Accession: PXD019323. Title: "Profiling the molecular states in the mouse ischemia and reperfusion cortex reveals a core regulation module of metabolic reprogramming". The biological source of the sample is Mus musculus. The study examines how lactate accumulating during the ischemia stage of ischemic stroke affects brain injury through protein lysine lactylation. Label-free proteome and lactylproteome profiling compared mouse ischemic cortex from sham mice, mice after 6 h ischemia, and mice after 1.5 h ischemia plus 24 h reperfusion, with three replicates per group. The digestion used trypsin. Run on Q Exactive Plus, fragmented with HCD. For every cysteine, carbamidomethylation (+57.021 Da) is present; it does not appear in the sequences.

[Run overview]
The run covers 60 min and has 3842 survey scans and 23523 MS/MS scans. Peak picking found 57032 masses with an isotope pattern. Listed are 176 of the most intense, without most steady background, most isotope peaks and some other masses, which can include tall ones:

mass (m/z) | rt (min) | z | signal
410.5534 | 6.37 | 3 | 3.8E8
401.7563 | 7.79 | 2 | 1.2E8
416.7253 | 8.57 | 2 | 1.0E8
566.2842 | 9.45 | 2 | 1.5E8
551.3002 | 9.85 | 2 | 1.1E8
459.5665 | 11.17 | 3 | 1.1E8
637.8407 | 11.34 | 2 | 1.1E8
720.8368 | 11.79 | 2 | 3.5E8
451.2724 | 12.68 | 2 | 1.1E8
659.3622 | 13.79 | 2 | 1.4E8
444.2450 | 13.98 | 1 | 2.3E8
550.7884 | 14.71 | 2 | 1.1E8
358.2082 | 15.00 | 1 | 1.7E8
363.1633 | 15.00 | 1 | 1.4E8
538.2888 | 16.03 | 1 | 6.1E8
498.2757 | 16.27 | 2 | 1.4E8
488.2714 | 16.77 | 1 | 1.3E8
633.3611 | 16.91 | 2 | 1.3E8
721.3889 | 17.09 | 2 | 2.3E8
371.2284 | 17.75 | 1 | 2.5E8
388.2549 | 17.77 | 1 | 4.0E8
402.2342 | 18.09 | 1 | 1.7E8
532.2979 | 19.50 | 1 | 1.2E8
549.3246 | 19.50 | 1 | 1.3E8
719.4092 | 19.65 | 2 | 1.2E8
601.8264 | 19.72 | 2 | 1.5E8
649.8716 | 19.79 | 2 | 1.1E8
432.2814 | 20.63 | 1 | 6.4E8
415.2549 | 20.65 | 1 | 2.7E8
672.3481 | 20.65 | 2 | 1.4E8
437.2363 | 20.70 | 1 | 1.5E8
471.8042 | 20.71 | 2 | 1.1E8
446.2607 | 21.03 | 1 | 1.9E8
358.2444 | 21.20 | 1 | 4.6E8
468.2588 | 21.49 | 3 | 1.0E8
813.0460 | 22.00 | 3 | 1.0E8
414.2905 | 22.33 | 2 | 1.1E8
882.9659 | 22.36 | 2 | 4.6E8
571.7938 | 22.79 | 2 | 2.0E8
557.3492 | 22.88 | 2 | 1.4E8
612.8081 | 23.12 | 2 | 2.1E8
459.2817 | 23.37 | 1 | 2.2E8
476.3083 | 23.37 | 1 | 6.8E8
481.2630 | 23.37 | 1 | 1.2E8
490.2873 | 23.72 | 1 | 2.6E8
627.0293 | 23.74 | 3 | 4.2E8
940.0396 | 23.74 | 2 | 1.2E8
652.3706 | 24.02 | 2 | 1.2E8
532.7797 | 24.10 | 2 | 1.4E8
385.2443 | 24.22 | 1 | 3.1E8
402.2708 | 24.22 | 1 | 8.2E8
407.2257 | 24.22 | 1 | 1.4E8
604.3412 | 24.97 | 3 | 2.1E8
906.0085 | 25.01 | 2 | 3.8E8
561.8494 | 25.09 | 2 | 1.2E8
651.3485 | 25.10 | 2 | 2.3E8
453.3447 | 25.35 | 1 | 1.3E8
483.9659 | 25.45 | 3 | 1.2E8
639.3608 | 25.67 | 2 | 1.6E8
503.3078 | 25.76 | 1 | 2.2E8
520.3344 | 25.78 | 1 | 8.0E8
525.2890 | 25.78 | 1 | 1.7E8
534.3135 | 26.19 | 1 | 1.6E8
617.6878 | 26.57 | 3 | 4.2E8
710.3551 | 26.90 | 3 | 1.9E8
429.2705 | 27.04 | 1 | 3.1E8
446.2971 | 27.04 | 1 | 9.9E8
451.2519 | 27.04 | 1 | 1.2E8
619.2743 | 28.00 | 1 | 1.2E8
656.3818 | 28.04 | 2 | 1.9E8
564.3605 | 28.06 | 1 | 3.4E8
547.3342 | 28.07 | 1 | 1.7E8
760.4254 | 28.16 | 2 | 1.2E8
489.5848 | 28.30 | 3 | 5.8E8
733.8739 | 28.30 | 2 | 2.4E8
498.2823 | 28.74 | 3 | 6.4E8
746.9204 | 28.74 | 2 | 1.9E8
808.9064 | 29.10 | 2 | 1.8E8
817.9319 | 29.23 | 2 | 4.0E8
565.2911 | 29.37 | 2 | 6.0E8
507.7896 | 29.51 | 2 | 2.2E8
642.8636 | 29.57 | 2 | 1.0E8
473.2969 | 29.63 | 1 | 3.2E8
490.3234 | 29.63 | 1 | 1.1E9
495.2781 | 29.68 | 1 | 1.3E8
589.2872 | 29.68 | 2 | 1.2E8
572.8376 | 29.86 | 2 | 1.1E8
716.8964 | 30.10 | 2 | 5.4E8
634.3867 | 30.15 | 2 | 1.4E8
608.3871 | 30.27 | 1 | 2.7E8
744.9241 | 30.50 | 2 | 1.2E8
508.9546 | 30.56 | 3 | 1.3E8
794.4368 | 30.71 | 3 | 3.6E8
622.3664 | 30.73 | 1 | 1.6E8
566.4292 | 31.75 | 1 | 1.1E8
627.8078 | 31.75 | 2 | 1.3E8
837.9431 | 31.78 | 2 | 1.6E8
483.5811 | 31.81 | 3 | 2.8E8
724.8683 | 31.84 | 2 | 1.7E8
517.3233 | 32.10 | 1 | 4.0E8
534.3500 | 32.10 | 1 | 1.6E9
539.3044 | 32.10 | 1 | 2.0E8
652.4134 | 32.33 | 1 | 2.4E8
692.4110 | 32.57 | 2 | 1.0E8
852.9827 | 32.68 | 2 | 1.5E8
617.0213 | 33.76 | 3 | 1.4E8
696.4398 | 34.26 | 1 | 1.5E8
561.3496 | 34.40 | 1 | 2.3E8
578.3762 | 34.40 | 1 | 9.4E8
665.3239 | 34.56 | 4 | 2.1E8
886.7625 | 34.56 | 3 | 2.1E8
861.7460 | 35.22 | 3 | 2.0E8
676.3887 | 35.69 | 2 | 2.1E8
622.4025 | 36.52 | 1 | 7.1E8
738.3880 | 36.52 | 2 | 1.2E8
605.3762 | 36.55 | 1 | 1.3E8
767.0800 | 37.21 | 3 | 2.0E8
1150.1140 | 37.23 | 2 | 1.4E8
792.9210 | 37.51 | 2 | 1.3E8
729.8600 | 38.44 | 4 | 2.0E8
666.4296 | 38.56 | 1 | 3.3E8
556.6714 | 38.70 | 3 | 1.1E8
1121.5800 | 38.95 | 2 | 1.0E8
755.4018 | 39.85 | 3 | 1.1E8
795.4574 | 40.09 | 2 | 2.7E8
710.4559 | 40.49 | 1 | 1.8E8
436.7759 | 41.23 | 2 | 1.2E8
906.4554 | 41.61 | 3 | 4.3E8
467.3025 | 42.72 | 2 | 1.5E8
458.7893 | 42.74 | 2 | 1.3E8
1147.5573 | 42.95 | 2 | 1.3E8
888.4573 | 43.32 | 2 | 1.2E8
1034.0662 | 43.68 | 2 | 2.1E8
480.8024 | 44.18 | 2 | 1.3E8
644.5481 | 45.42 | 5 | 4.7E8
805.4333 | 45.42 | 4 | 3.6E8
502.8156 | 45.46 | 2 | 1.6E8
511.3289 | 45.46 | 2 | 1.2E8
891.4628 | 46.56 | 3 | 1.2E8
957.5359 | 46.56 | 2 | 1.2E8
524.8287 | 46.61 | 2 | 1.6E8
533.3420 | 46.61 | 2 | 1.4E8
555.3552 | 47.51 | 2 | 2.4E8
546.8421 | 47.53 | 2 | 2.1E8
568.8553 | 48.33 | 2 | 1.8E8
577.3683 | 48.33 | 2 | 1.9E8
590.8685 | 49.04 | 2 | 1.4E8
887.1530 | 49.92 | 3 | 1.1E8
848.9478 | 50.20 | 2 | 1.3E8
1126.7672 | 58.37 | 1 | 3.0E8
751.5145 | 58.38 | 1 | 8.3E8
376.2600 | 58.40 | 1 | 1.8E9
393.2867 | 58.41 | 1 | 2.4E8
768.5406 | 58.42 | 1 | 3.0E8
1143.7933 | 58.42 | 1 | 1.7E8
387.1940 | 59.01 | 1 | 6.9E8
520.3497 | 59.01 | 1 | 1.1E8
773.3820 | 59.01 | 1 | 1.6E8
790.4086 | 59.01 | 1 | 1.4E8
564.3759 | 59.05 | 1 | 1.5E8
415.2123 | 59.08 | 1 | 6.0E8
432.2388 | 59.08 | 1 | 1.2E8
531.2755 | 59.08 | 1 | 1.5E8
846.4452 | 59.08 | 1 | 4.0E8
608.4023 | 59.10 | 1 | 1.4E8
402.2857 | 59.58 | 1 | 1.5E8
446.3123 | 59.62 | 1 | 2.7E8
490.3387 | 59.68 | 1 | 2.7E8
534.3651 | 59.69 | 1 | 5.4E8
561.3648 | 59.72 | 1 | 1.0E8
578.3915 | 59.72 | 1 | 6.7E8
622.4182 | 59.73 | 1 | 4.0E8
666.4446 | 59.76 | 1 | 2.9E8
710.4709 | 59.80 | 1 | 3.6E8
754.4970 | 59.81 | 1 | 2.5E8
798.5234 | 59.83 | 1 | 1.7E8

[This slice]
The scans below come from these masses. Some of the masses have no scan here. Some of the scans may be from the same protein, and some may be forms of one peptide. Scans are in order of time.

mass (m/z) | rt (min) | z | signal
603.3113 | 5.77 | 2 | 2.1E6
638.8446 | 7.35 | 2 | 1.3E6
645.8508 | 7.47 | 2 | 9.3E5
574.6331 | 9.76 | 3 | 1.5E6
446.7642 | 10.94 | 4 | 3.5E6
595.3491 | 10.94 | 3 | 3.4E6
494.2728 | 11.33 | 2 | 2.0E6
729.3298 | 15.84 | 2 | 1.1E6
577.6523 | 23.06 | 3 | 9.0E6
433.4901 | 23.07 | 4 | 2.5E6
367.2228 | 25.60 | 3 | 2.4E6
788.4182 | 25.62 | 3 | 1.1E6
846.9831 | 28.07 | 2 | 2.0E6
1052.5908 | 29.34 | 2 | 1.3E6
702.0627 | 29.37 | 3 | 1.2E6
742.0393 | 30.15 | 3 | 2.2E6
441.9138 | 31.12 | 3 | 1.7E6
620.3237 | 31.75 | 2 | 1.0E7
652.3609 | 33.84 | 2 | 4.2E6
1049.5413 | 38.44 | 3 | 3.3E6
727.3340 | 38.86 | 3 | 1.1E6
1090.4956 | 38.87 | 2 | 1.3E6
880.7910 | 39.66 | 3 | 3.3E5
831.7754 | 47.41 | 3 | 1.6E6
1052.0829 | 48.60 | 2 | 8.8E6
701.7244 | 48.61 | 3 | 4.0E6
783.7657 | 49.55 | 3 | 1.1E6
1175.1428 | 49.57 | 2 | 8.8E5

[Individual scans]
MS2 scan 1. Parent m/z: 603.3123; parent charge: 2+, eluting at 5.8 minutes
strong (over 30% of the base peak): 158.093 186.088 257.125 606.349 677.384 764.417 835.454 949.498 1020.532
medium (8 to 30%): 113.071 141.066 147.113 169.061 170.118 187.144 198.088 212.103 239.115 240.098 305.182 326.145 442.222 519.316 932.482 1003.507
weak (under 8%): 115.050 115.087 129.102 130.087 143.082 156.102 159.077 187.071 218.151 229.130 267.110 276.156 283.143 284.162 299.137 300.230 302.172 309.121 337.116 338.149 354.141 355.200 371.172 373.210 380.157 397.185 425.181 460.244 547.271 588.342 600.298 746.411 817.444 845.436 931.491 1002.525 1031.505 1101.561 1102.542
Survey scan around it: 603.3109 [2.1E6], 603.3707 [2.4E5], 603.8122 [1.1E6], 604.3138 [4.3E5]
Explained peaks: AA-CO internal (115.087); y1-H2O (129.102); y1-NH3 (130.087); AS-H2O internal (141.066); AA internal (143.082); y1 (147.113); a2 (158.093); AS internal (159.077); b2-NH3 (169.061); b2 (186.088); y2 (218.151); a3 (229.130); b3-H2O (239.115); b3-NH3 (240.098); b3 (257.125); SK[hydroxyisobutyryl]-H2O internal (284.162); SK[hydroxyisobutyryl] internal (302.172); y3 (305.182); b4-NH3 (354.141); ASK[hydroxyisobutyryl]-H2O internal (355.200); b4 (371.172); ASK[hydroxyisobutyryl] internal (373.210); b5-NH3 (425.181); b9-H2O²⁺ (442.222); SASK[hydroxyisobutyryl] internal (460.244); y4 (519.316); y5-H2O (588.342); y5 (606.349); y6 (677.384); y7-H2O (746.411); y7 (764.417); y8-H2O (817.444); y8 (835.454); y9-H2O (931.491); y9 (949.498); y10-H2O (1002.525); y10-NH3 (1003.507); y10 (1020.532)
Ranked matches:
- NAANASASK[hydroxyisobutyryl]SAK - 0.90
Source protein: Microtubule-associated protein 1B (Map1b, P14873)

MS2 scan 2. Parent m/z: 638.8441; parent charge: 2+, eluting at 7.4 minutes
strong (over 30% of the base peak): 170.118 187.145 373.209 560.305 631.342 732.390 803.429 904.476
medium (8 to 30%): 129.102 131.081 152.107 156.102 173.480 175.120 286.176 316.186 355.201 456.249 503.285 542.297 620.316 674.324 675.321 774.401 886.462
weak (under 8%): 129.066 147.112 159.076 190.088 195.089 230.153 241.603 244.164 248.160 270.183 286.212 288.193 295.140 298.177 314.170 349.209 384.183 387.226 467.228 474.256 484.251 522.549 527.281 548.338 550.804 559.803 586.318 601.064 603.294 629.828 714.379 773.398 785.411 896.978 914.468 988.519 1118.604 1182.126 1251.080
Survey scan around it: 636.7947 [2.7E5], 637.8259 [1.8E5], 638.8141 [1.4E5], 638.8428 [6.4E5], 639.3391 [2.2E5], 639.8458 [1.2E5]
Explained peaks: AG internal (129.066); y1-H2O (129.102); a2 (131.081); y1 (147.112); b2 (159.076); y2-H2O (230.153); y2 (248.160); AK[hydroxyisobutyryl] internal (286.176); K[hydroxyisobutyryl]T-CO internal (288.193); K[hydroxyisobutyryl]T-H2O internal (298.177); K[hydroxyisobutyryl]T internal (316.186); y3 (349.209); b3-H2O (355.201); b3 (373.209); AK[hydroxyisobutyryl]T internal (387.226); b4-H2O (456.249); b4 (474.256); y5 (503.285); b5-H2O (527.281); y6-H2O (542.297); y11-H2O²⁺ (550.804); y11²⁺ (559.803); y6 (560.305); y12-H2O²⁺ (586.318); y7 (631.342); y8-H2O (714.379); y8 (732.390); b8 (774.401); y9-H2O (785.411); y9 (803.429); y10-H2O (886.462); y10 (904.476); y11 (1118.604)
Ranked matches:
- SAK[hydroxyisobutyryl]TATAGPGTTK - 0.90
Source protein: Microtubule-associated protein 1B (Map1b, P14873)

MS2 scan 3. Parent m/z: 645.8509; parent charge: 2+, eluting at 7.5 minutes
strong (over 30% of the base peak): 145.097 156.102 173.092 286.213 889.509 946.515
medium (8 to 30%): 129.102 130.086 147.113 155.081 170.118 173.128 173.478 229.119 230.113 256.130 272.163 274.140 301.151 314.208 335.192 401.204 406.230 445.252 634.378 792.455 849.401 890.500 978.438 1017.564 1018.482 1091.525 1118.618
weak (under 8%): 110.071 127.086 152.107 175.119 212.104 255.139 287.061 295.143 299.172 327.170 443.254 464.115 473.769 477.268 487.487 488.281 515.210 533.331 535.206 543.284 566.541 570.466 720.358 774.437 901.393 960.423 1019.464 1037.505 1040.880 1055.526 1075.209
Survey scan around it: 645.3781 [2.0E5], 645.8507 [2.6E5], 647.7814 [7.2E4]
Explained peaks: y1-H2O (129.102); y1-NH3 (130.086); a2 (145.097); y1 (147.113); b2-H2O (155.081); b2 (173.092); GPG internal (212.104); TAG internal (230.113); b3-H2O (256.130); b3 (274.140); ATAG internal (301.151); b4-H2O (327.170); y8²⁺ (445.252); y9²⁺ (473.769); y4 (533.331); y5 (634.378); y7-H2O (774.437); y7 (792.455); y8 (889.509); y9 (946.515); y10 (1017.564); b11-H2O (1055.526); y11 (1118.618)
Ranked matches:
- TATAGPGTTK[hydroxyisobutyryl]TAK - 0.90
Source protein: Microtubule-associated protein 1B (Map1b, P14873)

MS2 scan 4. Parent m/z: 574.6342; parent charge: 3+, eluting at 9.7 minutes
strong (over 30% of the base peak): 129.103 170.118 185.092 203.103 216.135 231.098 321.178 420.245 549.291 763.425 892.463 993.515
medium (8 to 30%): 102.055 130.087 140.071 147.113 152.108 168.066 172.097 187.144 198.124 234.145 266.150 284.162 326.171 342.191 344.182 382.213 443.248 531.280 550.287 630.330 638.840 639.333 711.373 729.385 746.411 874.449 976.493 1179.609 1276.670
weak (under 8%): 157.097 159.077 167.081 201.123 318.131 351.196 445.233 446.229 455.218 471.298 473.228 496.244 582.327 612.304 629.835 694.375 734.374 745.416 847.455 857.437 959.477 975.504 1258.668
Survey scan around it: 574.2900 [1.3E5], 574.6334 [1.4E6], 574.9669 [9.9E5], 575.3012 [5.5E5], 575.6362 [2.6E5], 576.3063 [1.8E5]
Explained peaks: imm(E) (102.055); y1-H2O (129.103); y1-NH3 (130.087); y1 (147.113); PS-CO internal (157.097); PS-H2O internal (167.081); PS internal (185.092); VT internal (201.123); a2 (203.103); y2-H2O (216.135); b2 (231.098); y2 (234.145); PSV-H2O internal (266.150); PSV internal (284.162); b3 (318.131); y3 (321.178); EK[hydroxyisobutyryl]-H2O internal (326.171); EK[hydroxyisobutyryl] internal (344.182); y6²⁺ (382.213); y4 (420.245); TEK[hydroxyisobutyryl] internal (445.233); b4 (446.229); EK[hydroxyisobutyryl]E-H2O internal (455.218); EK[hydroxyisobutyryl]E internal (473.228); y5-H2O (531.280); y5 (549.291); b6-H2O (612.304); y11-H2O²⁺ (629.835); y11-NH3²⁺ (630.330); y11²⁺ (638.840); y12-NH3²⁺ (694.375); b7-H2O (711.373); b7 (729.385); y6-H2O (745.416); y13²⁺ (746.411); y6 (763.425); y7-H2O (874.449); y7 (892.463); b9 (959.477); y8-H2O (975.504); y8-NH3 (976.493); y8 (993.515); y10 (1179.609); y11-H2O (1258.668); y11 (1276.670)
Ranked matches:
- TESKPSVTEK[hydroxyisobutyryl]EVSSK - 0.90
Source protein: Microtubule-associated protein 1B (Map1b, P14873)

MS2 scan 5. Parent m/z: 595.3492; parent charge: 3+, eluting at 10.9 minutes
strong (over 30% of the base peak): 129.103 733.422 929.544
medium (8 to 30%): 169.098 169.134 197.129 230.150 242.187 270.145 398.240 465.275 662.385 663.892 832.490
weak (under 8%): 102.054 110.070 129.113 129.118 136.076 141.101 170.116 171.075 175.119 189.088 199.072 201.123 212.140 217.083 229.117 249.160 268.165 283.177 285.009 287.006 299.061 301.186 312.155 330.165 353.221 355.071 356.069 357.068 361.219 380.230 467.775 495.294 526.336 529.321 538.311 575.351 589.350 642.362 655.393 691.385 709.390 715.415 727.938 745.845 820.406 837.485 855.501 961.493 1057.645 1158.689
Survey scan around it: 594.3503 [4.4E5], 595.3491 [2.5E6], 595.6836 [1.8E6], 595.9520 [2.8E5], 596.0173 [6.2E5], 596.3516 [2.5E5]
Explained peaks: a1 (102.054); imm(R) (129.113); PA-CO internal (141.101); PA internal (169.098); PV-CO internal (169.134); y1 (175.119); a2 (189.088); PV internal (197.129); b2-H2O (199.072); SL internal (201.123); TK-H2O internal (212.140); b2 (217.083); TK internal (230.150); LK internal (242.187); PVA internal (268.165); PAT internal (270.145); ATK-H2O internal (283.177); ATK internal (301.186); b3-H2O (312.155); b3 (330.165); y3 (361.219); KPAT internal (398.240); y8²⁺ (465.275); b9-H2O²⁺ (467.775); PATKP internal (495.294); y9²⁺ (529.321); y4 (575.351); prec-H2O³⁺ (589.350); y5 (662.385); y12²⁺ (663.892); b7-H2O (709.390); y6-H2O (715.415); y13²⁺ (727.938); y6 (733.422); y7 (832.490); b8-H2O (837.485); b8 (855.501); y8 (929.544); y9 (1057.645); y10 (1158.689)
Ranked matches:
- ESLKPATKPVASK[hydroxyisobutyryl]SVR - 0.90
Source protein: Microtubule-associated protein 1B (Map1b, P14873)

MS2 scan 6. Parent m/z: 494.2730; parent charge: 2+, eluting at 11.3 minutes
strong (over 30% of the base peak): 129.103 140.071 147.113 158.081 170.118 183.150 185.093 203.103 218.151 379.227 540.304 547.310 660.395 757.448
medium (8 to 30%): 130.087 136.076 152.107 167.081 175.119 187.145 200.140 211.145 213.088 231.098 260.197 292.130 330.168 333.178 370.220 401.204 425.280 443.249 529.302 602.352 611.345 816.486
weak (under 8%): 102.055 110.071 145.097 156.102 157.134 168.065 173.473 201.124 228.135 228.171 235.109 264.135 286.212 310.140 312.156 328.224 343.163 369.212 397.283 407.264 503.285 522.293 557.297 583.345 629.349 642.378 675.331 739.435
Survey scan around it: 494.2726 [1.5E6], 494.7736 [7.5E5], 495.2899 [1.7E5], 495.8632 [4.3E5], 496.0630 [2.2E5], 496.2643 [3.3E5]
Explained peaks: a1 (102.055); y1-H2O (129.103); y1-NH3 (130.087); y1 (147.113); PL-CO internal (183.150); y2-H2O (200.140); y2-NH3 (201.124); a2 (203.103); PL internal (211.145); b2-H2O (213.088); y2 (218.151); b2 (231.098); b3-H2O (310.140); LK[hydroxyisobutyryl] internal (328.224); K[hydroxyisobutyryl]D internal (330.168); y3 (333.178); y6-H2O²⁺ (370.220); y6²⁺ (379.227); K[hydroxyisobutyryl]DA internal (401.204); PLK[hydroxyisobutyryl] internal (425.280); LK[hydroxyisobutyryl]D internal (443.249); y4-H2O (529.302); PLK[hydroxyisobutyryl]D internal (540.304); y4 (547.310); PLK[hydroxyisobutyryl]DA internal (611.345); y5-H2O (642.378); y5 (660.395); y6-H2O (739.435); y6 (757.448)
Ranked matches:
- ETPLK[hydroxyisobutyryl]DAK - 0.90
Source protein: Microtubule-associated protein 1B (Map1b, P14873)

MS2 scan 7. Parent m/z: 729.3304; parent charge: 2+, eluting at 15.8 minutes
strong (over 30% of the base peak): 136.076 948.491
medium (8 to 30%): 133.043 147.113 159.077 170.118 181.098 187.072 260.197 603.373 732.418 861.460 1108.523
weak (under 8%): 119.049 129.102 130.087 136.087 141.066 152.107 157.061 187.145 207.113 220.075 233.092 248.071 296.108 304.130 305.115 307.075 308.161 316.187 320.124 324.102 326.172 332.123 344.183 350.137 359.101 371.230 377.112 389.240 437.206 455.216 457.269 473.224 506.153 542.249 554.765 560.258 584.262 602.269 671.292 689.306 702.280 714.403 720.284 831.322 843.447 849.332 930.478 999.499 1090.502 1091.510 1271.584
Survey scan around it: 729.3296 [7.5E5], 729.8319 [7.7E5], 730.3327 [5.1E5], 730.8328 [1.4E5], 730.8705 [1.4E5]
Explained peaks: y1-H2O (129.102); y1-NH3 (130.087); imm(C(cam)) (133.043); imm(Y) (136.076); y1 (147.113); a2 (159.077); b2 (187.072); CS-CO internal (220.075); CS internal (248.071); y2 (260.197); YC-CO internal (296.108); EK[hydroxyisobutyryl]-CO internal (316.187); YC internal (324.102); EK[hydroxyisobutyryl]-H2O internal (326.172); b3-H2O (332.123); EK[hydroxyisobutyryl] internal (344.183); b3 (350.137); CSE-H2O internal (359.101); y3-H2O (371.230); CSE internal (377.112); y3 (389.240); EEK[hydroxyisobutyryl]-H2O internal (455.216); K[hydroxyisobutyryl]EL internal (457.269); EEK[hydroxyisobutyryl] internal (473.224); CSEE internal (506.153); y8²⁺ (554.765); SEEK[hydroxyisobutyryl] internal (560.258); EEK[hydroxyisobutyryl]E internal (602.269); y4 (603.373); y5-H2O (714.403); y5 (732.418); y6-H2O (843.447); y6 (861.460); y7-H2O (930.478); y7 (948.491); y8-H2O (1090.502); y8-H2O isotope (1091.510); y8 (1108.523); y9 (1271.584)
Ranked matches:
- DAYCSEEK[hydroxyisobutyryl]ELK - 0.90
Source protein: Microtubule-associated protein 1B (Map1b, P14873)

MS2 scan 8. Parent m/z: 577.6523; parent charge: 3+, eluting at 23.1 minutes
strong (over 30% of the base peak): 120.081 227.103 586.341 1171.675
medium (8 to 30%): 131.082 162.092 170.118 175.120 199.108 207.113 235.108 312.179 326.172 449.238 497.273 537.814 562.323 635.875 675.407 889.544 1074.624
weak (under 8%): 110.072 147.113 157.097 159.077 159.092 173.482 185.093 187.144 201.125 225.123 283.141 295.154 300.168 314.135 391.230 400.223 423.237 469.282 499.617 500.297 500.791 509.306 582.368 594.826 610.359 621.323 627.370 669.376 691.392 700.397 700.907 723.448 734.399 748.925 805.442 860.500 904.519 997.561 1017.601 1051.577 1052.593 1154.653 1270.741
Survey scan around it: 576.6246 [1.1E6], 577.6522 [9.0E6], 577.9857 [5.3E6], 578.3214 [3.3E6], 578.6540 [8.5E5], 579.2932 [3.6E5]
Explained peaks: imm(H) (110.072); imm(F) (120.081); SP-CO internal (157.097); y1 (175.120); SP internal (185.093); PE-CO internal (199.108); a2 (207.113); y3²⁺ (225.123); PE internal (227.103); b2 (235.108); PGQ internal (283.141); y2-NH3 (295.154); y2 (312.179); SPE internal (314.135); PEV internal (326.172); GQK[hydroxyisobutyryl] internal (400.223); y3 (449.238); PGQK[hydroxyisobutyryl] internal (497.273); y12³⁺ (499.617); y7-NH3²⁺ (500.791); y7²⁺ (509.306); y8²⁺ (537.814); y4 (562.323); y9²⁺ (586.341); PGQK[hydroxyisobutyryl]I internal (610.359); y10²⁺ (635.875); y5 (675.407); y11-H2O²⁺ (691.392); y11²⁺ (700.397); PGQK[hydroxyisobutyryl]IL internal (723.448); y12²⁺ (748.925); y6 (889.544); y7 (1017.601); y8 (1074.624); y9-NH3 (1154.653); y9 (1171.675); y10 (1270.741)
Ranked matches:
- FSPEVPGQK[hydroxyisobutyryl]ILHHR - 0.90
Source protein: Microtubule-associated protein 1B (Map1b, P14873)

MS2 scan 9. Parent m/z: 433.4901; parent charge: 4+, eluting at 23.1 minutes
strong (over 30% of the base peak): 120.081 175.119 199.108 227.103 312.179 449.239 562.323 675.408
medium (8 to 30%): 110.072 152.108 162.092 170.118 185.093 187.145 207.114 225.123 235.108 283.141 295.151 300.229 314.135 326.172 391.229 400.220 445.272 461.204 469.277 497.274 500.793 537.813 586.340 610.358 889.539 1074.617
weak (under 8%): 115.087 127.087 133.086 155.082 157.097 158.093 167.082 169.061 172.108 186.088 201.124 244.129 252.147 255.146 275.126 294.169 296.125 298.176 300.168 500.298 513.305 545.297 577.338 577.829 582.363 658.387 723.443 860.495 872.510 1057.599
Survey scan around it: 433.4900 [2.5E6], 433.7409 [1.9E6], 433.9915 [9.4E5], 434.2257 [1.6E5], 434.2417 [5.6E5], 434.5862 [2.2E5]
Same neutral mass as scan 8, in a different charge state and at about the same time. The peaks in common include that scan's y3, y3²⁺, y4, y5, y6, y8, y8²⁺ and y9²⁺.
Explained peaks: imm(H) (110.072); imm(F) (120.081); PG-CO internal (127.087); PG internal (155.082); SP-CO internal (157.097); y1-NH3 (158.093); SP-H2O internal (167.082); y1 (175.119); SP internal (185.093); GQ internal (186.088); PE-CO internal (199.108); a2 (207.114); y3²⁺ (225.123); PE internal (227.103); b2 (235.108); HH internal (275.126); PGQ internal (283.141); y2-H2O (294.169); y2-NH3 (295.151); SPE-H2O internal (296.125); y2 (312.179); SPE internal (314.135); PEV internal (326.172); y9³⁺ (391.229); GQK[hydroxyisobutyryl] internal (400.220); y6²⁺ (445.272); y3 (449.239); b4 (461.204); PGQK[hydroxyisobutyryl] internal (497.274); y7-NH3²⁺ (500.793); GQK[hydroxyisobutyryl]I internal (513.305); y8²⁺ (537.813); y4-NH3 (545.297); y4 (562.323); y9-NH3²⁺ (577.829); y9²⁺ (586.340); PGQK[hydroxyisobutyryl]I internal (610.358); y5 (675.408); PGQK[hydroxyisobutyryl]IL internal (723.443); y6-NH3 (872.510); y6 (889.539); y8-NH3 (1057.599); y8 (1074.617)
Ranked matches:
- FSPEVPGQK[hydroxyisobutyryl]ILHHR - 0.90
Source protein: Microtubule-associated protein 1B (Map1b, P14873)

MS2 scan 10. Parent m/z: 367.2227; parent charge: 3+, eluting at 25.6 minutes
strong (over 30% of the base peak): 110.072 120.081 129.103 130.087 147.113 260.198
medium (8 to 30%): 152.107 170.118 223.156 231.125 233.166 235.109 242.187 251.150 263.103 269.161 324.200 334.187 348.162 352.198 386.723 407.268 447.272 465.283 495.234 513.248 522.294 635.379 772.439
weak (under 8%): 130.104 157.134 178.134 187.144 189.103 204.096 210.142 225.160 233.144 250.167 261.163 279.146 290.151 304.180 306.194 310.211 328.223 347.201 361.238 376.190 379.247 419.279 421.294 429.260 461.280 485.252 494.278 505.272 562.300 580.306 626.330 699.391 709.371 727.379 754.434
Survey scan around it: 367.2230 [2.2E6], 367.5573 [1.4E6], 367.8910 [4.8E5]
Explained peaks: imm(H) (110.072); imm(F) (120.081); y1-H2O (129.103); y1-NH3 (130.087); y1 (147.113); HL-CO internal (223.156); b3²⁺ (233.144); DF-CO internal (235.109); y2-H2O (242.187); HL internal (251.150); y2 (260.198); DF internal (263.103); b2-H2O (310.211); b2 (328.223); b5²⁺ (347.201); K[hydroxyisobutyryl]H internal (352.198); LDF internal (376.190); y6²⁺ (386.723); y3 (407.268); b3-H2O (447.272); b3 (465.283); y4-NH3 (505.272); HLDF internal (513.248); y4 (522.294); y5 (635.379); y6-H2O (754.434); y6 (772.439)
Ranked matches:
- LK[hydroxyisobutyryl]HLDFLK - 0.80
- other - 0.20
Source protein: Microtubule-associated protein 1B (Map1b, P14873), if the peptide is right

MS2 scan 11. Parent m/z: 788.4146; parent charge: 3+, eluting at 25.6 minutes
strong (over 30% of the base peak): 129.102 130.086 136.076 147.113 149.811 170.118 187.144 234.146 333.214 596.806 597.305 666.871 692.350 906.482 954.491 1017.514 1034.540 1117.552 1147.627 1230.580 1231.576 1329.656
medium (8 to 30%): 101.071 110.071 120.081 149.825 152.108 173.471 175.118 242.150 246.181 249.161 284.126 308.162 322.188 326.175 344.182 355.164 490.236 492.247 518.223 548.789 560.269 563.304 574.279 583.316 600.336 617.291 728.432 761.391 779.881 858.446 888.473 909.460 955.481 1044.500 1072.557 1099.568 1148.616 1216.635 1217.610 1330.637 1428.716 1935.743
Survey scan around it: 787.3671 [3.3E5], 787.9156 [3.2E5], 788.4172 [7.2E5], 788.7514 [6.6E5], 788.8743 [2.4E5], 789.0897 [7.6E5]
Explained peaks: imm(Q) (101.071); y1-H2O (129.102); y1-NH3 (130.086); imm(Y) (136.076); y1 (147.113); y2 (234.146); PGE internal (284.126); y3 (333.214); PGEA internal (355.164); PGEAY internal (518.223); y5 (563.304); b5-NH3 (583.316); b5 (600.336); PGEAYV internal (617.291); y6 (692.350); y7-H2O (888.473); y7 (906.482); b9 (954.491); y8-NH3 (1017.514); y8 (1034.540); b10 (1117.552); y9 (1147.627); b11 (1216.635)
Ranked matches:
- LKETQPGEAYVIQK[hydroxyisobutyryl]ETEVSK - 0.90
Source protein: Microtubule-associated protein 1B (Map1b, P14873)

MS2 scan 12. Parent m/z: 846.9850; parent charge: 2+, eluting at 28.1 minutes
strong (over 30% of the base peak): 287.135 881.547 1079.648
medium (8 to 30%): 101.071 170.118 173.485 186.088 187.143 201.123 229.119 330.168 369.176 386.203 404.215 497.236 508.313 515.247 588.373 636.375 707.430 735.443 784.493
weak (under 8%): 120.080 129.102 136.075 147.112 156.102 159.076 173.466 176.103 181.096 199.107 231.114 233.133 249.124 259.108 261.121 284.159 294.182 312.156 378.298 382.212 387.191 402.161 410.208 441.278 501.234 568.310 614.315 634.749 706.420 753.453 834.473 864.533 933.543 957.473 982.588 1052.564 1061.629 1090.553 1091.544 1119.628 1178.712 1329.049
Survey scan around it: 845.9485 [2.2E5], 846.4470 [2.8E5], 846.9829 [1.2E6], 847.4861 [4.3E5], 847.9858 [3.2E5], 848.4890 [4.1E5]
Explained peaks: imm(Q) (101.071); y1-H2O (129.102); y1 (147.112); TG internal (159.076); PT-H2O internal (181.096); GQ internal (186.088); PT internal (199.107); a2 (201.123); b2 (229.119); TGQ internal (287.135); PPV internal (294.182); b3-H2O (312.156); b3 (330.168); b4-H2O (369.176); GQVP internal (382.212); TGQV internal (386.203); b4 (387.191); y7²⁺ (441.278); b5-H2O (497.236); PPVK[hydroxyisobutyryl] internal (508.313); b5 (515.247); y4 (588.373); b6 (614.315); PPVK[hydroxyisobutyryl]Q internal (636.375); PPVK[hydroxyisobutyryl]QV internal (735.443); y6 (784.493); y7 (881.547); y8 (982.588); y9-H2O (1061.629); y9 (1079.648); y10 (1178.712)
Ranked matches:
- DLTGQVPTPPVK[hydroxyisobutyryl]QVK - 0.90
Source protein: Microtubule-associated protein 1B (Map1b, P14873)

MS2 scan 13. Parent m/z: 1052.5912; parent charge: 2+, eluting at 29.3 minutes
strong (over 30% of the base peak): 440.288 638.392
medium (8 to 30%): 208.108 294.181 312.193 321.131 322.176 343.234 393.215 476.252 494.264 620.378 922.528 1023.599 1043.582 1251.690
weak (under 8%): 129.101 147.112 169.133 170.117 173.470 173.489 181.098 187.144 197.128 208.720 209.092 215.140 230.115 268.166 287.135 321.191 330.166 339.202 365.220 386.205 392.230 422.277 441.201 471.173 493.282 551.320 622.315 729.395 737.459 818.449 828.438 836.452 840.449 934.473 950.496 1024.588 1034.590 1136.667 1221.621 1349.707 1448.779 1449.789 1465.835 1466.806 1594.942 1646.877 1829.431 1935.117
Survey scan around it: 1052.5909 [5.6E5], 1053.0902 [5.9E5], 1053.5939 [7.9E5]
Explained peaks: y1-H2O (129.101); y1 (147.112); VP-CO internal (169.133); LT-CO internal (187.144); VP internal (197.128); b2-H2O (208.108); b2-NH3 (209.092); LT internal (215.140); TQ internal (230.115); TGQ internal (287.135); PPV internal (294.181); b3-H2O (321.191); b3-NH3 (322.176); K[hydroxyisobutyryl]D internal (330.166); b3 (339.202); y3 (343.234); TGQV internal (386.205); b4-H2O (392.230); b4-NH3 (393.215); y4-H2O (422.277); y4 (440.288); b5-H2O (493.282); b5-NH3 (494.264); y6-H2O (620.378); b6-NH3 (622.315); y6 (638.392); y7 (737.459); b7-NH3 (836.452); y9 (922.528); b8-H2O (950.496); y10 (1023.599); prec-H2O²⁺ (1043.582); y11 (1136.667); y12 (1251.690); b12-H2O (1349.707); b13-H2O (1448.779); b13-H2O isotope (1449.789); y13 (1465.835); b13 (1466.806); b15-H2O (1646.877)
Ranked matches:
- QPLATQK[hydroxyisobutyryl]DLTGQVPTPPVK - 0.90
Source protein: Microtubule-associated protein 1B (Map1b, P14873)

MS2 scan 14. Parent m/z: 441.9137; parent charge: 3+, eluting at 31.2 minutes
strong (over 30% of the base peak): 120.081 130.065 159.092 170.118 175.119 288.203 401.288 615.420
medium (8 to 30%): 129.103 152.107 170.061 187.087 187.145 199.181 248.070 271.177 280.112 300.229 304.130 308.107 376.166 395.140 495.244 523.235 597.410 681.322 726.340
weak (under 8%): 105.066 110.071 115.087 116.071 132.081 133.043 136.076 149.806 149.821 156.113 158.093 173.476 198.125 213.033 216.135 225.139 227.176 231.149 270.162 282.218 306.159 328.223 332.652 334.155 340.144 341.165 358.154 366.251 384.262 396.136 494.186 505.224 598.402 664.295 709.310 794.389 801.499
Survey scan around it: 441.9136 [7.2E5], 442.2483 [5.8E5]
Explained peaks: imm(F) (120.081); imm(C(cam)) (133.043); y1-NH3 (158.093); imm(W) (159.092); y1 (175.119); b2-H2O (198.125); LI-CO internal (199.181); b2 (216.135); LI internal (227.176); SC internal (248.070); y2-NH3 (271.177); CF-CO internal (280.112); y2 (288.203); K[hydroxyisobutyryl]L-CO internal (300.229); FW-CO internal (306.159); CF internal (308.107); K[hydroxyisobutyryl]L internal (328.223); FW internal (334.155); b3-H2O (358.154); b3 (376.166); y3-NH3 (384.262); SCF internal (395.140); y3 (401.288); CFW internal (494.186); b4-H2O (505.224); b4 (523.235); y4-H2O (597.410); y4 (615.420); a5 (681.322); b5 (709.310); y5 (801.499)
Ranked matches:
- KSCFWK[hydroxyisobutyryl]LIR - 0.90
Source protein: Microtubule-associated protein 1B (Map1b, P14873)

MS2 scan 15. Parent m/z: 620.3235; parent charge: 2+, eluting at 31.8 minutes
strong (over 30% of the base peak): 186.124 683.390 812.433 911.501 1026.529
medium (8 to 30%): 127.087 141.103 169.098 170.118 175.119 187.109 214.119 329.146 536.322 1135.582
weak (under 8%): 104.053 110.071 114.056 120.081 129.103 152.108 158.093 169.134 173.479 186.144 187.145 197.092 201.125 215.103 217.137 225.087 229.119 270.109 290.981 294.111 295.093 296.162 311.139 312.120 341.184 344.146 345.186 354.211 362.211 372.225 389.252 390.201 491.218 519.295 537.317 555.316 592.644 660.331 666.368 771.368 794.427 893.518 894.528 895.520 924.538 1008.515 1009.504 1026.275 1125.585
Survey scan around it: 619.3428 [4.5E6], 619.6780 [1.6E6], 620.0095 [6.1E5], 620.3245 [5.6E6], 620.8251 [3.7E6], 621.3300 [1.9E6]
Explained peaks: imm(F) (120.081); y1-NH3 (158.093); y1 (175.119); a2 (186.124); VD-CO internal (187.109); b2-NH3 (197.092); VE-CO internal (201.125); b2 (214.119); VD internal (215.103); VE internal (229.119); b3-H2O (311.139); b3-NH3 (312.120); b3 (329.146); DVE internal (344.146); FK[hydroxyisobutyryl] internal (362.211); y2-NH3 (372.225); y2 (389.252); DVEF internal (491.218); y3-NH3 (519.295); y3 (536.322); y4-NH3 (666.368); y4 (683.390); y5-H2O (794.427); y5 (812.433); y6 (911.501); y7-H2O (1008.515); y7-NH3 (1009.504); y7 (1026.529)
Ranked matches:
- NVDVEFFK[hydroxyisobutyryl]R - 0.90
Source protein: Microtubule-associated protein 1B (Map1b, P14873)

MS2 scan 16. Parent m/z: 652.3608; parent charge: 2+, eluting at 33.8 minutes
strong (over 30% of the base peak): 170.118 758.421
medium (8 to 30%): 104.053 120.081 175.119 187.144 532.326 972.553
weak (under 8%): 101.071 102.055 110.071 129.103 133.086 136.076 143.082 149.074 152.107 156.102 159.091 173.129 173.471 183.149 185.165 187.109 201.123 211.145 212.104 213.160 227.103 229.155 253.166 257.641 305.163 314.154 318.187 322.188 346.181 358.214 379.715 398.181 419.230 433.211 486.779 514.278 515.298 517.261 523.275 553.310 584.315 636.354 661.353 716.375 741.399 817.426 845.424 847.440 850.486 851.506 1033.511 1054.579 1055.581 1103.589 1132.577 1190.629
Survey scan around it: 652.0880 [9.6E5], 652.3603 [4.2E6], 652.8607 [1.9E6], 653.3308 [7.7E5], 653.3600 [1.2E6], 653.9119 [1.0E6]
Explained peaks: imm(E) (102.055); imm(M) (104.053); imm(F) (120.081); a2 (173.129); y1 (175.119); PL-CO internal (183.149); b2 (201.123); PL internal (211.145); PE internal (227.103); y2-NH3 (305.163); b3-H2O (314.154); MK[hydroxyisobutyryl]-CO internal (318.187); y2 (322.188); MK[hydroxyisobutyryl] internal (346.181); PLF internal (358.214); y6²⁺ (379.715); SMK[hydroxyisobutyryl] internal (433.211); y7²⁺ (486.779); y4-NH3 (515.298); y4 (532.326); y6-NH3 (741.399); y6 (758.421); y7 (972.553); y8 (1103.589); y9 (1190.629)
Ranked matches:
- LSMK[hydroxyisobutyryl]PEPLFR - 0.90
Source protein: Microtubule-associated protein 1B (Map1b, P14873)

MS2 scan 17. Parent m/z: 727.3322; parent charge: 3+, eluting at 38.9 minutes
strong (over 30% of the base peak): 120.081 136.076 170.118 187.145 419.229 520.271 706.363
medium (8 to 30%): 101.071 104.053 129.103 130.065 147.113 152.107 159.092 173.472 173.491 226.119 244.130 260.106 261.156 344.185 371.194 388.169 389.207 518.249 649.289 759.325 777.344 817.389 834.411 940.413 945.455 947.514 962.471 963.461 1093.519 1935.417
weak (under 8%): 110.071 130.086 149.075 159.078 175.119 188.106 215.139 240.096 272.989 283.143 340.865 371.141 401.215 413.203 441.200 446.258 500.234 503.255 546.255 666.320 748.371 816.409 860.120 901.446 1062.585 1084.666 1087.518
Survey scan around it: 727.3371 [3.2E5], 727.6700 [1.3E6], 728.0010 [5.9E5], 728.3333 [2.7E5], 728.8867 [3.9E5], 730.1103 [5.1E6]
Explained peaks: imm(Q) (101.071); imm(M) (104.053); imm(F) (120.081); y1-H2O (129.103); y1-NH3 (130.086); imm(Y) (136.076); y1 (147.113); TG internal (159.078); imm(W) (159.092); y2-NH3 (244.130); MQ internal (260.106); y2 (261.156); K[hydroxyisobutyryl]E internal (344.185); b3-H2O (371.194); MQQ internal (388.169); b3 (389.207); y4-H2O (401.215); y4 (419.229); b4-H2O (500.234); y5-NH3 (503.255); b4 (518.249); y5 (520.271); b5 (649.289); y6 (706.363); b6-H2O (759.325); b6 (777.344); y7-H2O (816.409); y7-NH3 (817.389); y7 (834.411); b7 (940.413); y8-NH3 (945.455); y8 (962.471); y9 (1093.519)
Ranked matches:
- SSK[hydroxyisobutyryl]EMQYFMQQWTGTNK - 0.90
Source protein: Microtubule-associated protein 1B (Map1b, P14873)

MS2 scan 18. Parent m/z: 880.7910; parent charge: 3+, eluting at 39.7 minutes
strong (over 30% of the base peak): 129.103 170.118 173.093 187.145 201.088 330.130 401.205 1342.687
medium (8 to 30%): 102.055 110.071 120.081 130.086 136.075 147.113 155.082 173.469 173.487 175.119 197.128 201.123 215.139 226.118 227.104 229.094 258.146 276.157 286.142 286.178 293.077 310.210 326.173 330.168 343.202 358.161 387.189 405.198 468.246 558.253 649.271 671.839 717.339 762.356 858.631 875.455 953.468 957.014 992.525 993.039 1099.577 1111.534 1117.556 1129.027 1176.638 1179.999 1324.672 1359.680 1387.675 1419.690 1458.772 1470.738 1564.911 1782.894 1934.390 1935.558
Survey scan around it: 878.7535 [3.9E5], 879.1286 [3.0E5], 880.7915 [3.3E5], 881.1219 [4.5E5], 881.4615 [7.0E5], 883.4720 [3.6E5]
Explained peaks: imm(E) (102.055); y1-H2O (129.103); y1-NH3 (130.086); y1 (147.113); a2 (173.093); b2 (201.088); y2-H2O (258.146); y2 (276.157); DVA internal (286.142); b3 (330.130); EID internal (358.161); y3-H2O (387.189); AK[hydroxyisobutyryl]D internal (401.205); y3 (405.198); PQLE internal (468.246); y5 (649.271); y11²⁺ (671.839); y6 (762.356); y15²⁺ (957.014); y16²⁺ (992.525); y18²⁺ (1099.577); y9 (1117.556); y11-H2O (1324.672); y11 (1342.687)
Ranked matches:
- AEEIDVAK[hydroxyisobutyryl]DIKPQLELIEDEEK - 0.60
- AEEIDVAKDIK[hydroxyisobutyryl]PQLELIEDEEK - 0.30
Source protein: Microtubule-associated protein 1B (Map1b, P14873)

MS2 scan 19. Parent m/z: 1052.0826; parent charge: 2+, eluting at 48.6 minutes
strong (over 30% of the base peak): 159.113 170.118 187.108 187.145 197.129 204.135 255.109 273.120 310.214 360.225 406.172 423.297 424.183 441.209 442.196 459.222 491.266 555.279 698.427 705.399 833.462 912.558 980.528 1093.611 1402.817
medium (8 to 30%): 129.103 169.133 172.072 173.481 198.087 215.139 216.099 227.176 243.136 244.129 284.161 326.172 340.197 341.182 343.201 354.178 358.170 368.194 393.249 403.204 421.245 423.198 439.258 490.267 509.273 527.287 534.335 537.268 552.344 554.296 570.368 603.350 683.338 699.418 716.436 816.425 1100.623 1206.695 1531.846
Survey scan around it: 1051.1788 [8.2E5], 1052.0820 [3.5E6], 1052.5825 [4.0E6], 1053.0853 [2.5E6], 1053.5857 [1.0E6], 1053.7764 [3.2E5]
Explained peaks: y1-H2O (129.103); a2 (159.113); PV-CO internal (169.133); GN internal (172.072); b2 (187.108); TI-CO internal (187.145); PV internal (197.129); NT-H2O internal (198.087); y2 (204.135); TI internal (215.139); NT internal (216.099); IL internal (227.176); IE internal (243.136); b3 (244.129); GNT-H2O internal (255.109); GNT internal (273.120); PVI internal (310.214); EPV internal (326.172); y4-NH3 (343.201); b4 (358.170); y4 (360.225); K[hydroxyisobutyryl]MG internal (403.204); PVIL internal (423.297); IEPV internal (439.258); b5-H2O (441.209); b5-NH3 (442.196); b5 (459.222); FQK[hydroxyisobutyryl] internal (490.267); y5 (491.266); b6-H2O (554.296); b6-NH3 (555.279); PVILF internal (570.368); LFQK[hydroxyisobutyryl] internal (603.350); b7-H2O (683.338); PVILFQ internal (698.427); y6 (705.399); y7-NH3 (816.425); y7 (833.462); y8 (980.528); y9 (1093.611); y10 (1206.695); y12 (1402.817)
Ranked matches:
- SVGNTIEPVILFQK[hydroxyisobutyryl]MGVGK - 0.90
Source protein: Microtubule-associated protein 1B (Map1b, P14873)

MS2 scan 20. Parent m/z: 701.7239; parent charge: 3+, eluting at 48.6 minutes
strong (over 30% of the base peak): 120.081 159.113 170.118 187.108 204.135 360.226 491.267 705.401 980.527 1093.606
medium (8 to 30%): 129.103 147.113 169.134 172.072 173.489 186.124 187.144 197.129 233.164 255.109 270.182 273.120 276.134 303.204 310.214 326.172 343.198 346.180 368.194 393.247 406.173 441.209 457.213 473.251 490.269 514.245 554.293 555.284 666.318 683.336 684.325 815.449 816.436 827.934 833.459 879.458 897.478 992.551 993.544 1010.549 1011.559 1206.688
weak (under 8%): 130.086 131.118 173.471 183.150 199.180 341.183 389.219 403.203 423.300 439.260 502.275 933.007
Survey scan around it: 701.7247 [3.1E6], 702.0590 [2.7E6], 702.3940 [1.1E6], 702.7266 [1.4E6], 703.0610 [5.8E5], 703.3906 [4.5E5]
The same neutral mass as scan 19, in a different charge state and at about the same time. Recurring here: scan 19's y2, y4, y5, y6, y7, y8, y9 and y10.
Explained peaks: imm(F) (120.081); y1-H2O (129.103); y1-NH3 (130.086); y1 (147.113); a2 (159.113); PV-CO internal (169.134); GN internal (172.072); y2-H2O (186.124); b2 (187.108); PV internal (197.129); y2 (204.135); GNT-H2O internal (255.109); GNT internal (273.120); FQ internal (276.134); y3 (303.204); PVI internal (310.214); EPV internal (326.172); y4-NH3 (343.198); K[hydroxyisobutyryl]M internal (346.180); y4 (360.226); LFQ internal (389.219); K[hydroxyisobutyryl]MG internal (403.203); PVIL internal (423.300); IEPV internal (439.260); b5-H2O (441.209); FQK[hydroxyisobutyryl] internal (490.269); y5 (491.267); K[hydroxyisobutyryl]MGV internal (502.275); b6-H2O (554.293); b6-NH3 (555.284); b7-H2O (683.336); b7-NH3 (684.325); y6 (705.401); y7-NH3 (816.436); y7 (833.459); b9-H2O (879.458); b9 (897.478); y8 (980.527); b10-H2O (992.551); b10 (1010.549); b10 isotope (1011.559); y9 (1093.606); y10 (1206.688)
Ranked matches:
- SVGNTIEPVILFQK[hydroxyisobutyryl]MGVGK - 0.90
Source protein: Microtubule-associated protein 1B (Map1b, P14873)

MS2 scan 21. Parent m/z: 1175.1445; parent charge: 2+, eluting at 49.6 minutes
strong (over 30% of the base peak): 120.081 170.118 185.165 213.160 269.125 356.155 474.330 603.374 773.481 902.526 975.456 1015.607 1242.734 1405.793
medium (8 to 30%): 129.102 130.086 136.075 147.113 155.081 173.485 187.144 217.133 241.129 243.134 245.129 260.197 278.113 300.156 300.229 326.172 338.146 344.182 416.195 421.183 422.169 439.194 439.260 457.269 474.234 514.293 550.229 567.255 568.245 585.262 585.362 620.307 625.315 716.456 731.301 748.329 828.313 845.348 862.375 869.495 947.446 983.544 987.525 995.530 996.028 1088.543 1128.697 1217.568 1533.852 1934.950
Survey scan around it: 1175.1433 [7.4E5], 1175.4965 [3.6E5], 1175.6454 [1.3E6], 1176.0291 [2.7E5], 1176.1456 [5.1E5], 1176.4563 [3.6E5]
Explained peaks: imm(F) (120.081); y1-H2O (129.102); y1-NH3 (130.086); imm(Y) (136.075); y1 (147.113); PG internal (155.081); a2 (185.165); b2 (213.160); FP-CO internal (217.133); LE internal (243.134); FP internal (245.129); y2 (260.197); PGN internal (269.125); YN internal (278.113); LEG internal (300.156); EK[hydroxyisobutyryl]-H2O internal (326.172); EK[hydroxyisobutyryl] internal (344.182); PGNS internal (356.155); FPGN internal (416.195); LEK[hydroxyisobutyryl]-H2O internal (439.260); LEK[hydroxyisobutyryl] internal (457.269); y3 (474.330); PGNSTQ internal (585.262); y4-H2O (585.362); y4 (603.374); y5 (716.456); y6 (773.481); y7 (902.526); y17²⁺ (995.530); y17²⁺ isotope (996.028); y8 (1015.607); y9 (1128.697); y10 (1242.734); y11 (1405.793); y12 (1533.852)
Ranked matches:
- VLFPGNSTQYNILEGLEK[hydroxyisobutyryl]LK - 0.90
Source protein: Microtubule-associated protein 1B (Map1b, P14873)

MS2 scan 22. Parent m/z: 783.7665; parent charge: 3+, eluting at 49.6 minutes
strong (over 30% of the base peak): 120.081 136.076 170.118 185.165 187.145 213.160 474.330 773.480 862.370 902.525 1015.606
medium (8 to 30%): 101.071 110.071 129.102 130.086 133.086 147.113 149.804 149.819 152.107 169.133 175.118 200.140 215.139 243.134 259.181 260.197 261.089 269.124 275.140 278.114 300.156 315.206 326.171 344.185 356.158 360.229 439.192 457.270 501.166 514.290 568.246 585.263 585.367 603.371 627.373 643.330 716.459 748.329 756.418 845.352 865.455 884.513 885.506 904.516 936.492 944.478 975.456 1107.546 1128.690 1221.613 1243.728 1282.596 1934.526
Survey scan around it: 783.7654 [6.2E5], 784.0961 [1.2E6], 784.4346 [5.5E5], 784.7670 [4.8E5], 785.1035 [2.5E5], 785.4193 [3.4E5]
The same neutral mass as scan 21, in a different charge state and at about the same time. Recurring here: scan 21's y2, y3, y4, y5, y6, y7, y8 and y9.
Explained peaks: imm(Q) (101.071); imm(F) (120.081); y1-H2O (129.102); y1-NH3 (130.086); imm(Y) (136.076); y1 (147.113); a2 (185.165); b2 (213.160); LE-CO internal (215.139); LE internal (243.134); y2 (260.197); PGN internal (269.124); YN internal (278.114); LEG internal (300.156); EK[hydroxyisobutyryl]-H2O internal (326.171); EK[hydroxyisobutyryl] internal (344.185); PGNS internal (356.158); b3 (360.229); LEK[hydroxyisobutyryl] internal (457.270); y3 (474.330); GLEK[hydroxyisobutyryl] internal (514.290); PGNSTQ internal (585.263); y4-H2O (585.367); y4 (603.371); y5 (716.459); y6 (773.480); y7-H2O (884.513); y7 (902.525); b9 (944.478); y8 (1015.606); b10 (1107.546); y9 (1128.690)
Ranked matches:
- VLFPGNSTQYNILEGLEK[hydroxyisobutyryl]LK - 0.90
Source protein: Microtubule-associated protein 1B (Map1b, P14873)

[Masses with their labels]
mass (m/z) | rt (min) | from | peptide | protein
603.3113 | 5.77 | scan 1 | NAANASASK[hydroxyisobutyryl]SAK | Map1b
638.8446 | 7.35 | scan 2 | SAK[hydroxyisobutyryl]TATAGPGTTK | Map1b
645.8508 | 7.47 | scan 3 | TATAGPGTTK[hydroxyisobutyryl]TAK | Map1b
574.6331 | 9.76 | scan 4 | TESKPSVTEK[hydroxyisobutyryl]EVSSK | Map1b
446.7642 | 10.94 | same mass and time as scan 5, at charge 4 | ESLKPATKPVASK[hydroxyisobutyryl]SVR | Map1b
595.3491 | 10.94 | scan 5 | ESLKPATKPVASK[hydroxyisobutyryl]SVR | Map1b
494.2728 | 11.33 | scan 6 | ETPLK[hydroxyisobutyryl]DAK | Map1b
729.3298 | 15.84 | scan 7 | DAYCSEEK[hydroxyisobutyryl]ELK | Map1b
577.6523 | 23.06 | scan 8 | FSPEVPGQK[hydroxyisobutyryl]ILHHR | Map1b
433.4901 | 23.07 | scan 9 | FSPEVPGQK[hydroxyisobutyryl]ILHHR | Map1b
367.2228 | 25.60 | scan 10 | LK[hydroxyisobutyryl]HLDFLK (uncertain) | Map1b, if the peptide is right
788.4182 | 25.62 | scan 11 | LKETQPGEAYVIQK[hydroxyisobutyryl]ETEVSK | Map1b
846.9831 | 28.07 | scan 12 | DLTGQVPTPPVK[hydroxyisobutyryl]QVK | Map1b
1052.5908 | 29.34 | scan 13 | QPLATQK[hydroxyisobutyryl]DLTGQVPTPPVK | Map1b
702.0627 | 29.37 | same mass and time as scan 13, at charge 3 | QPLATQK[hydroxyisobutyryl]DLTGQVPTPPVK | Map1b
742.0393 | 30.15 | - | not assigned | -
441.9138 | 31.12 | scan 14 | KSCFWK[hydroxyisobutyryl]LIR | Map1b
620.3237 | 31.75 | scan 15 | NVDVEFFK[hydroxyisobutyryl]R | Map1b
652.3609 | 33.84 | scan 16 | LSMK[hydroxyisobutyryl]PEPLFR | Map1b
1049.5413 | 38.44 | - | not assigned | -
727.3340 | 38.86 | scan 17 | SSK[hydroxyisobutyryl]EMQYFMQQWTGTNK | Map1b
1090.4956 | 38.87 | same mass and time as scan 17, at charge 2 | SSK[hydroxyisobutyryl]EMQYFMQQWTGTNK | Map1b
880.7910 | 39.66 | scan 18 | AEEIDVAK[hydroxyisobutyryl]DIKPQLELIEDEEK (site uncertain) | Map1b
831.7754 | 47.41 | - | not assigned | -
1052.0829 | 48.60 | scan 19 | SVGNTIEPVILFQK[hydroxyisobutyryl]MGVGK | Map1b
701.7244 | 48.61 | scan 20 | SVGNTIEPVILFQK[hydroxyisobutyryl]MGVGK | Map1b
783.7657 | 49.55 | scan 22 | VLFPGNSTQYNILEGLEK[hydroxyisobutyryl]LK | Map1b
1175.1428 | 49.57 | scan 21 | VLFPGNSTQYNILEGLEK[hydroxyisobutyryl]LK | Map1b

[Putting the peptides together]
- Scans 1, 2, 3, 4, 5, 6, 7, 8, 9, 11, 12, 13, 14, 15, 16, 17, 18, 19, 20, 21 and 22: 18 peptides of Microtubule-associated protein 1B (Map1b, P14873). These scans cover residues 90-103, 291-299, 391-419, 430-446, 487-506, 513-534, 543-558, 596-610, 701-708, 842-883, 1221-1231, 2318-2342 and 2367-2375 of its 2464 residues. Scan 10 may belong here too.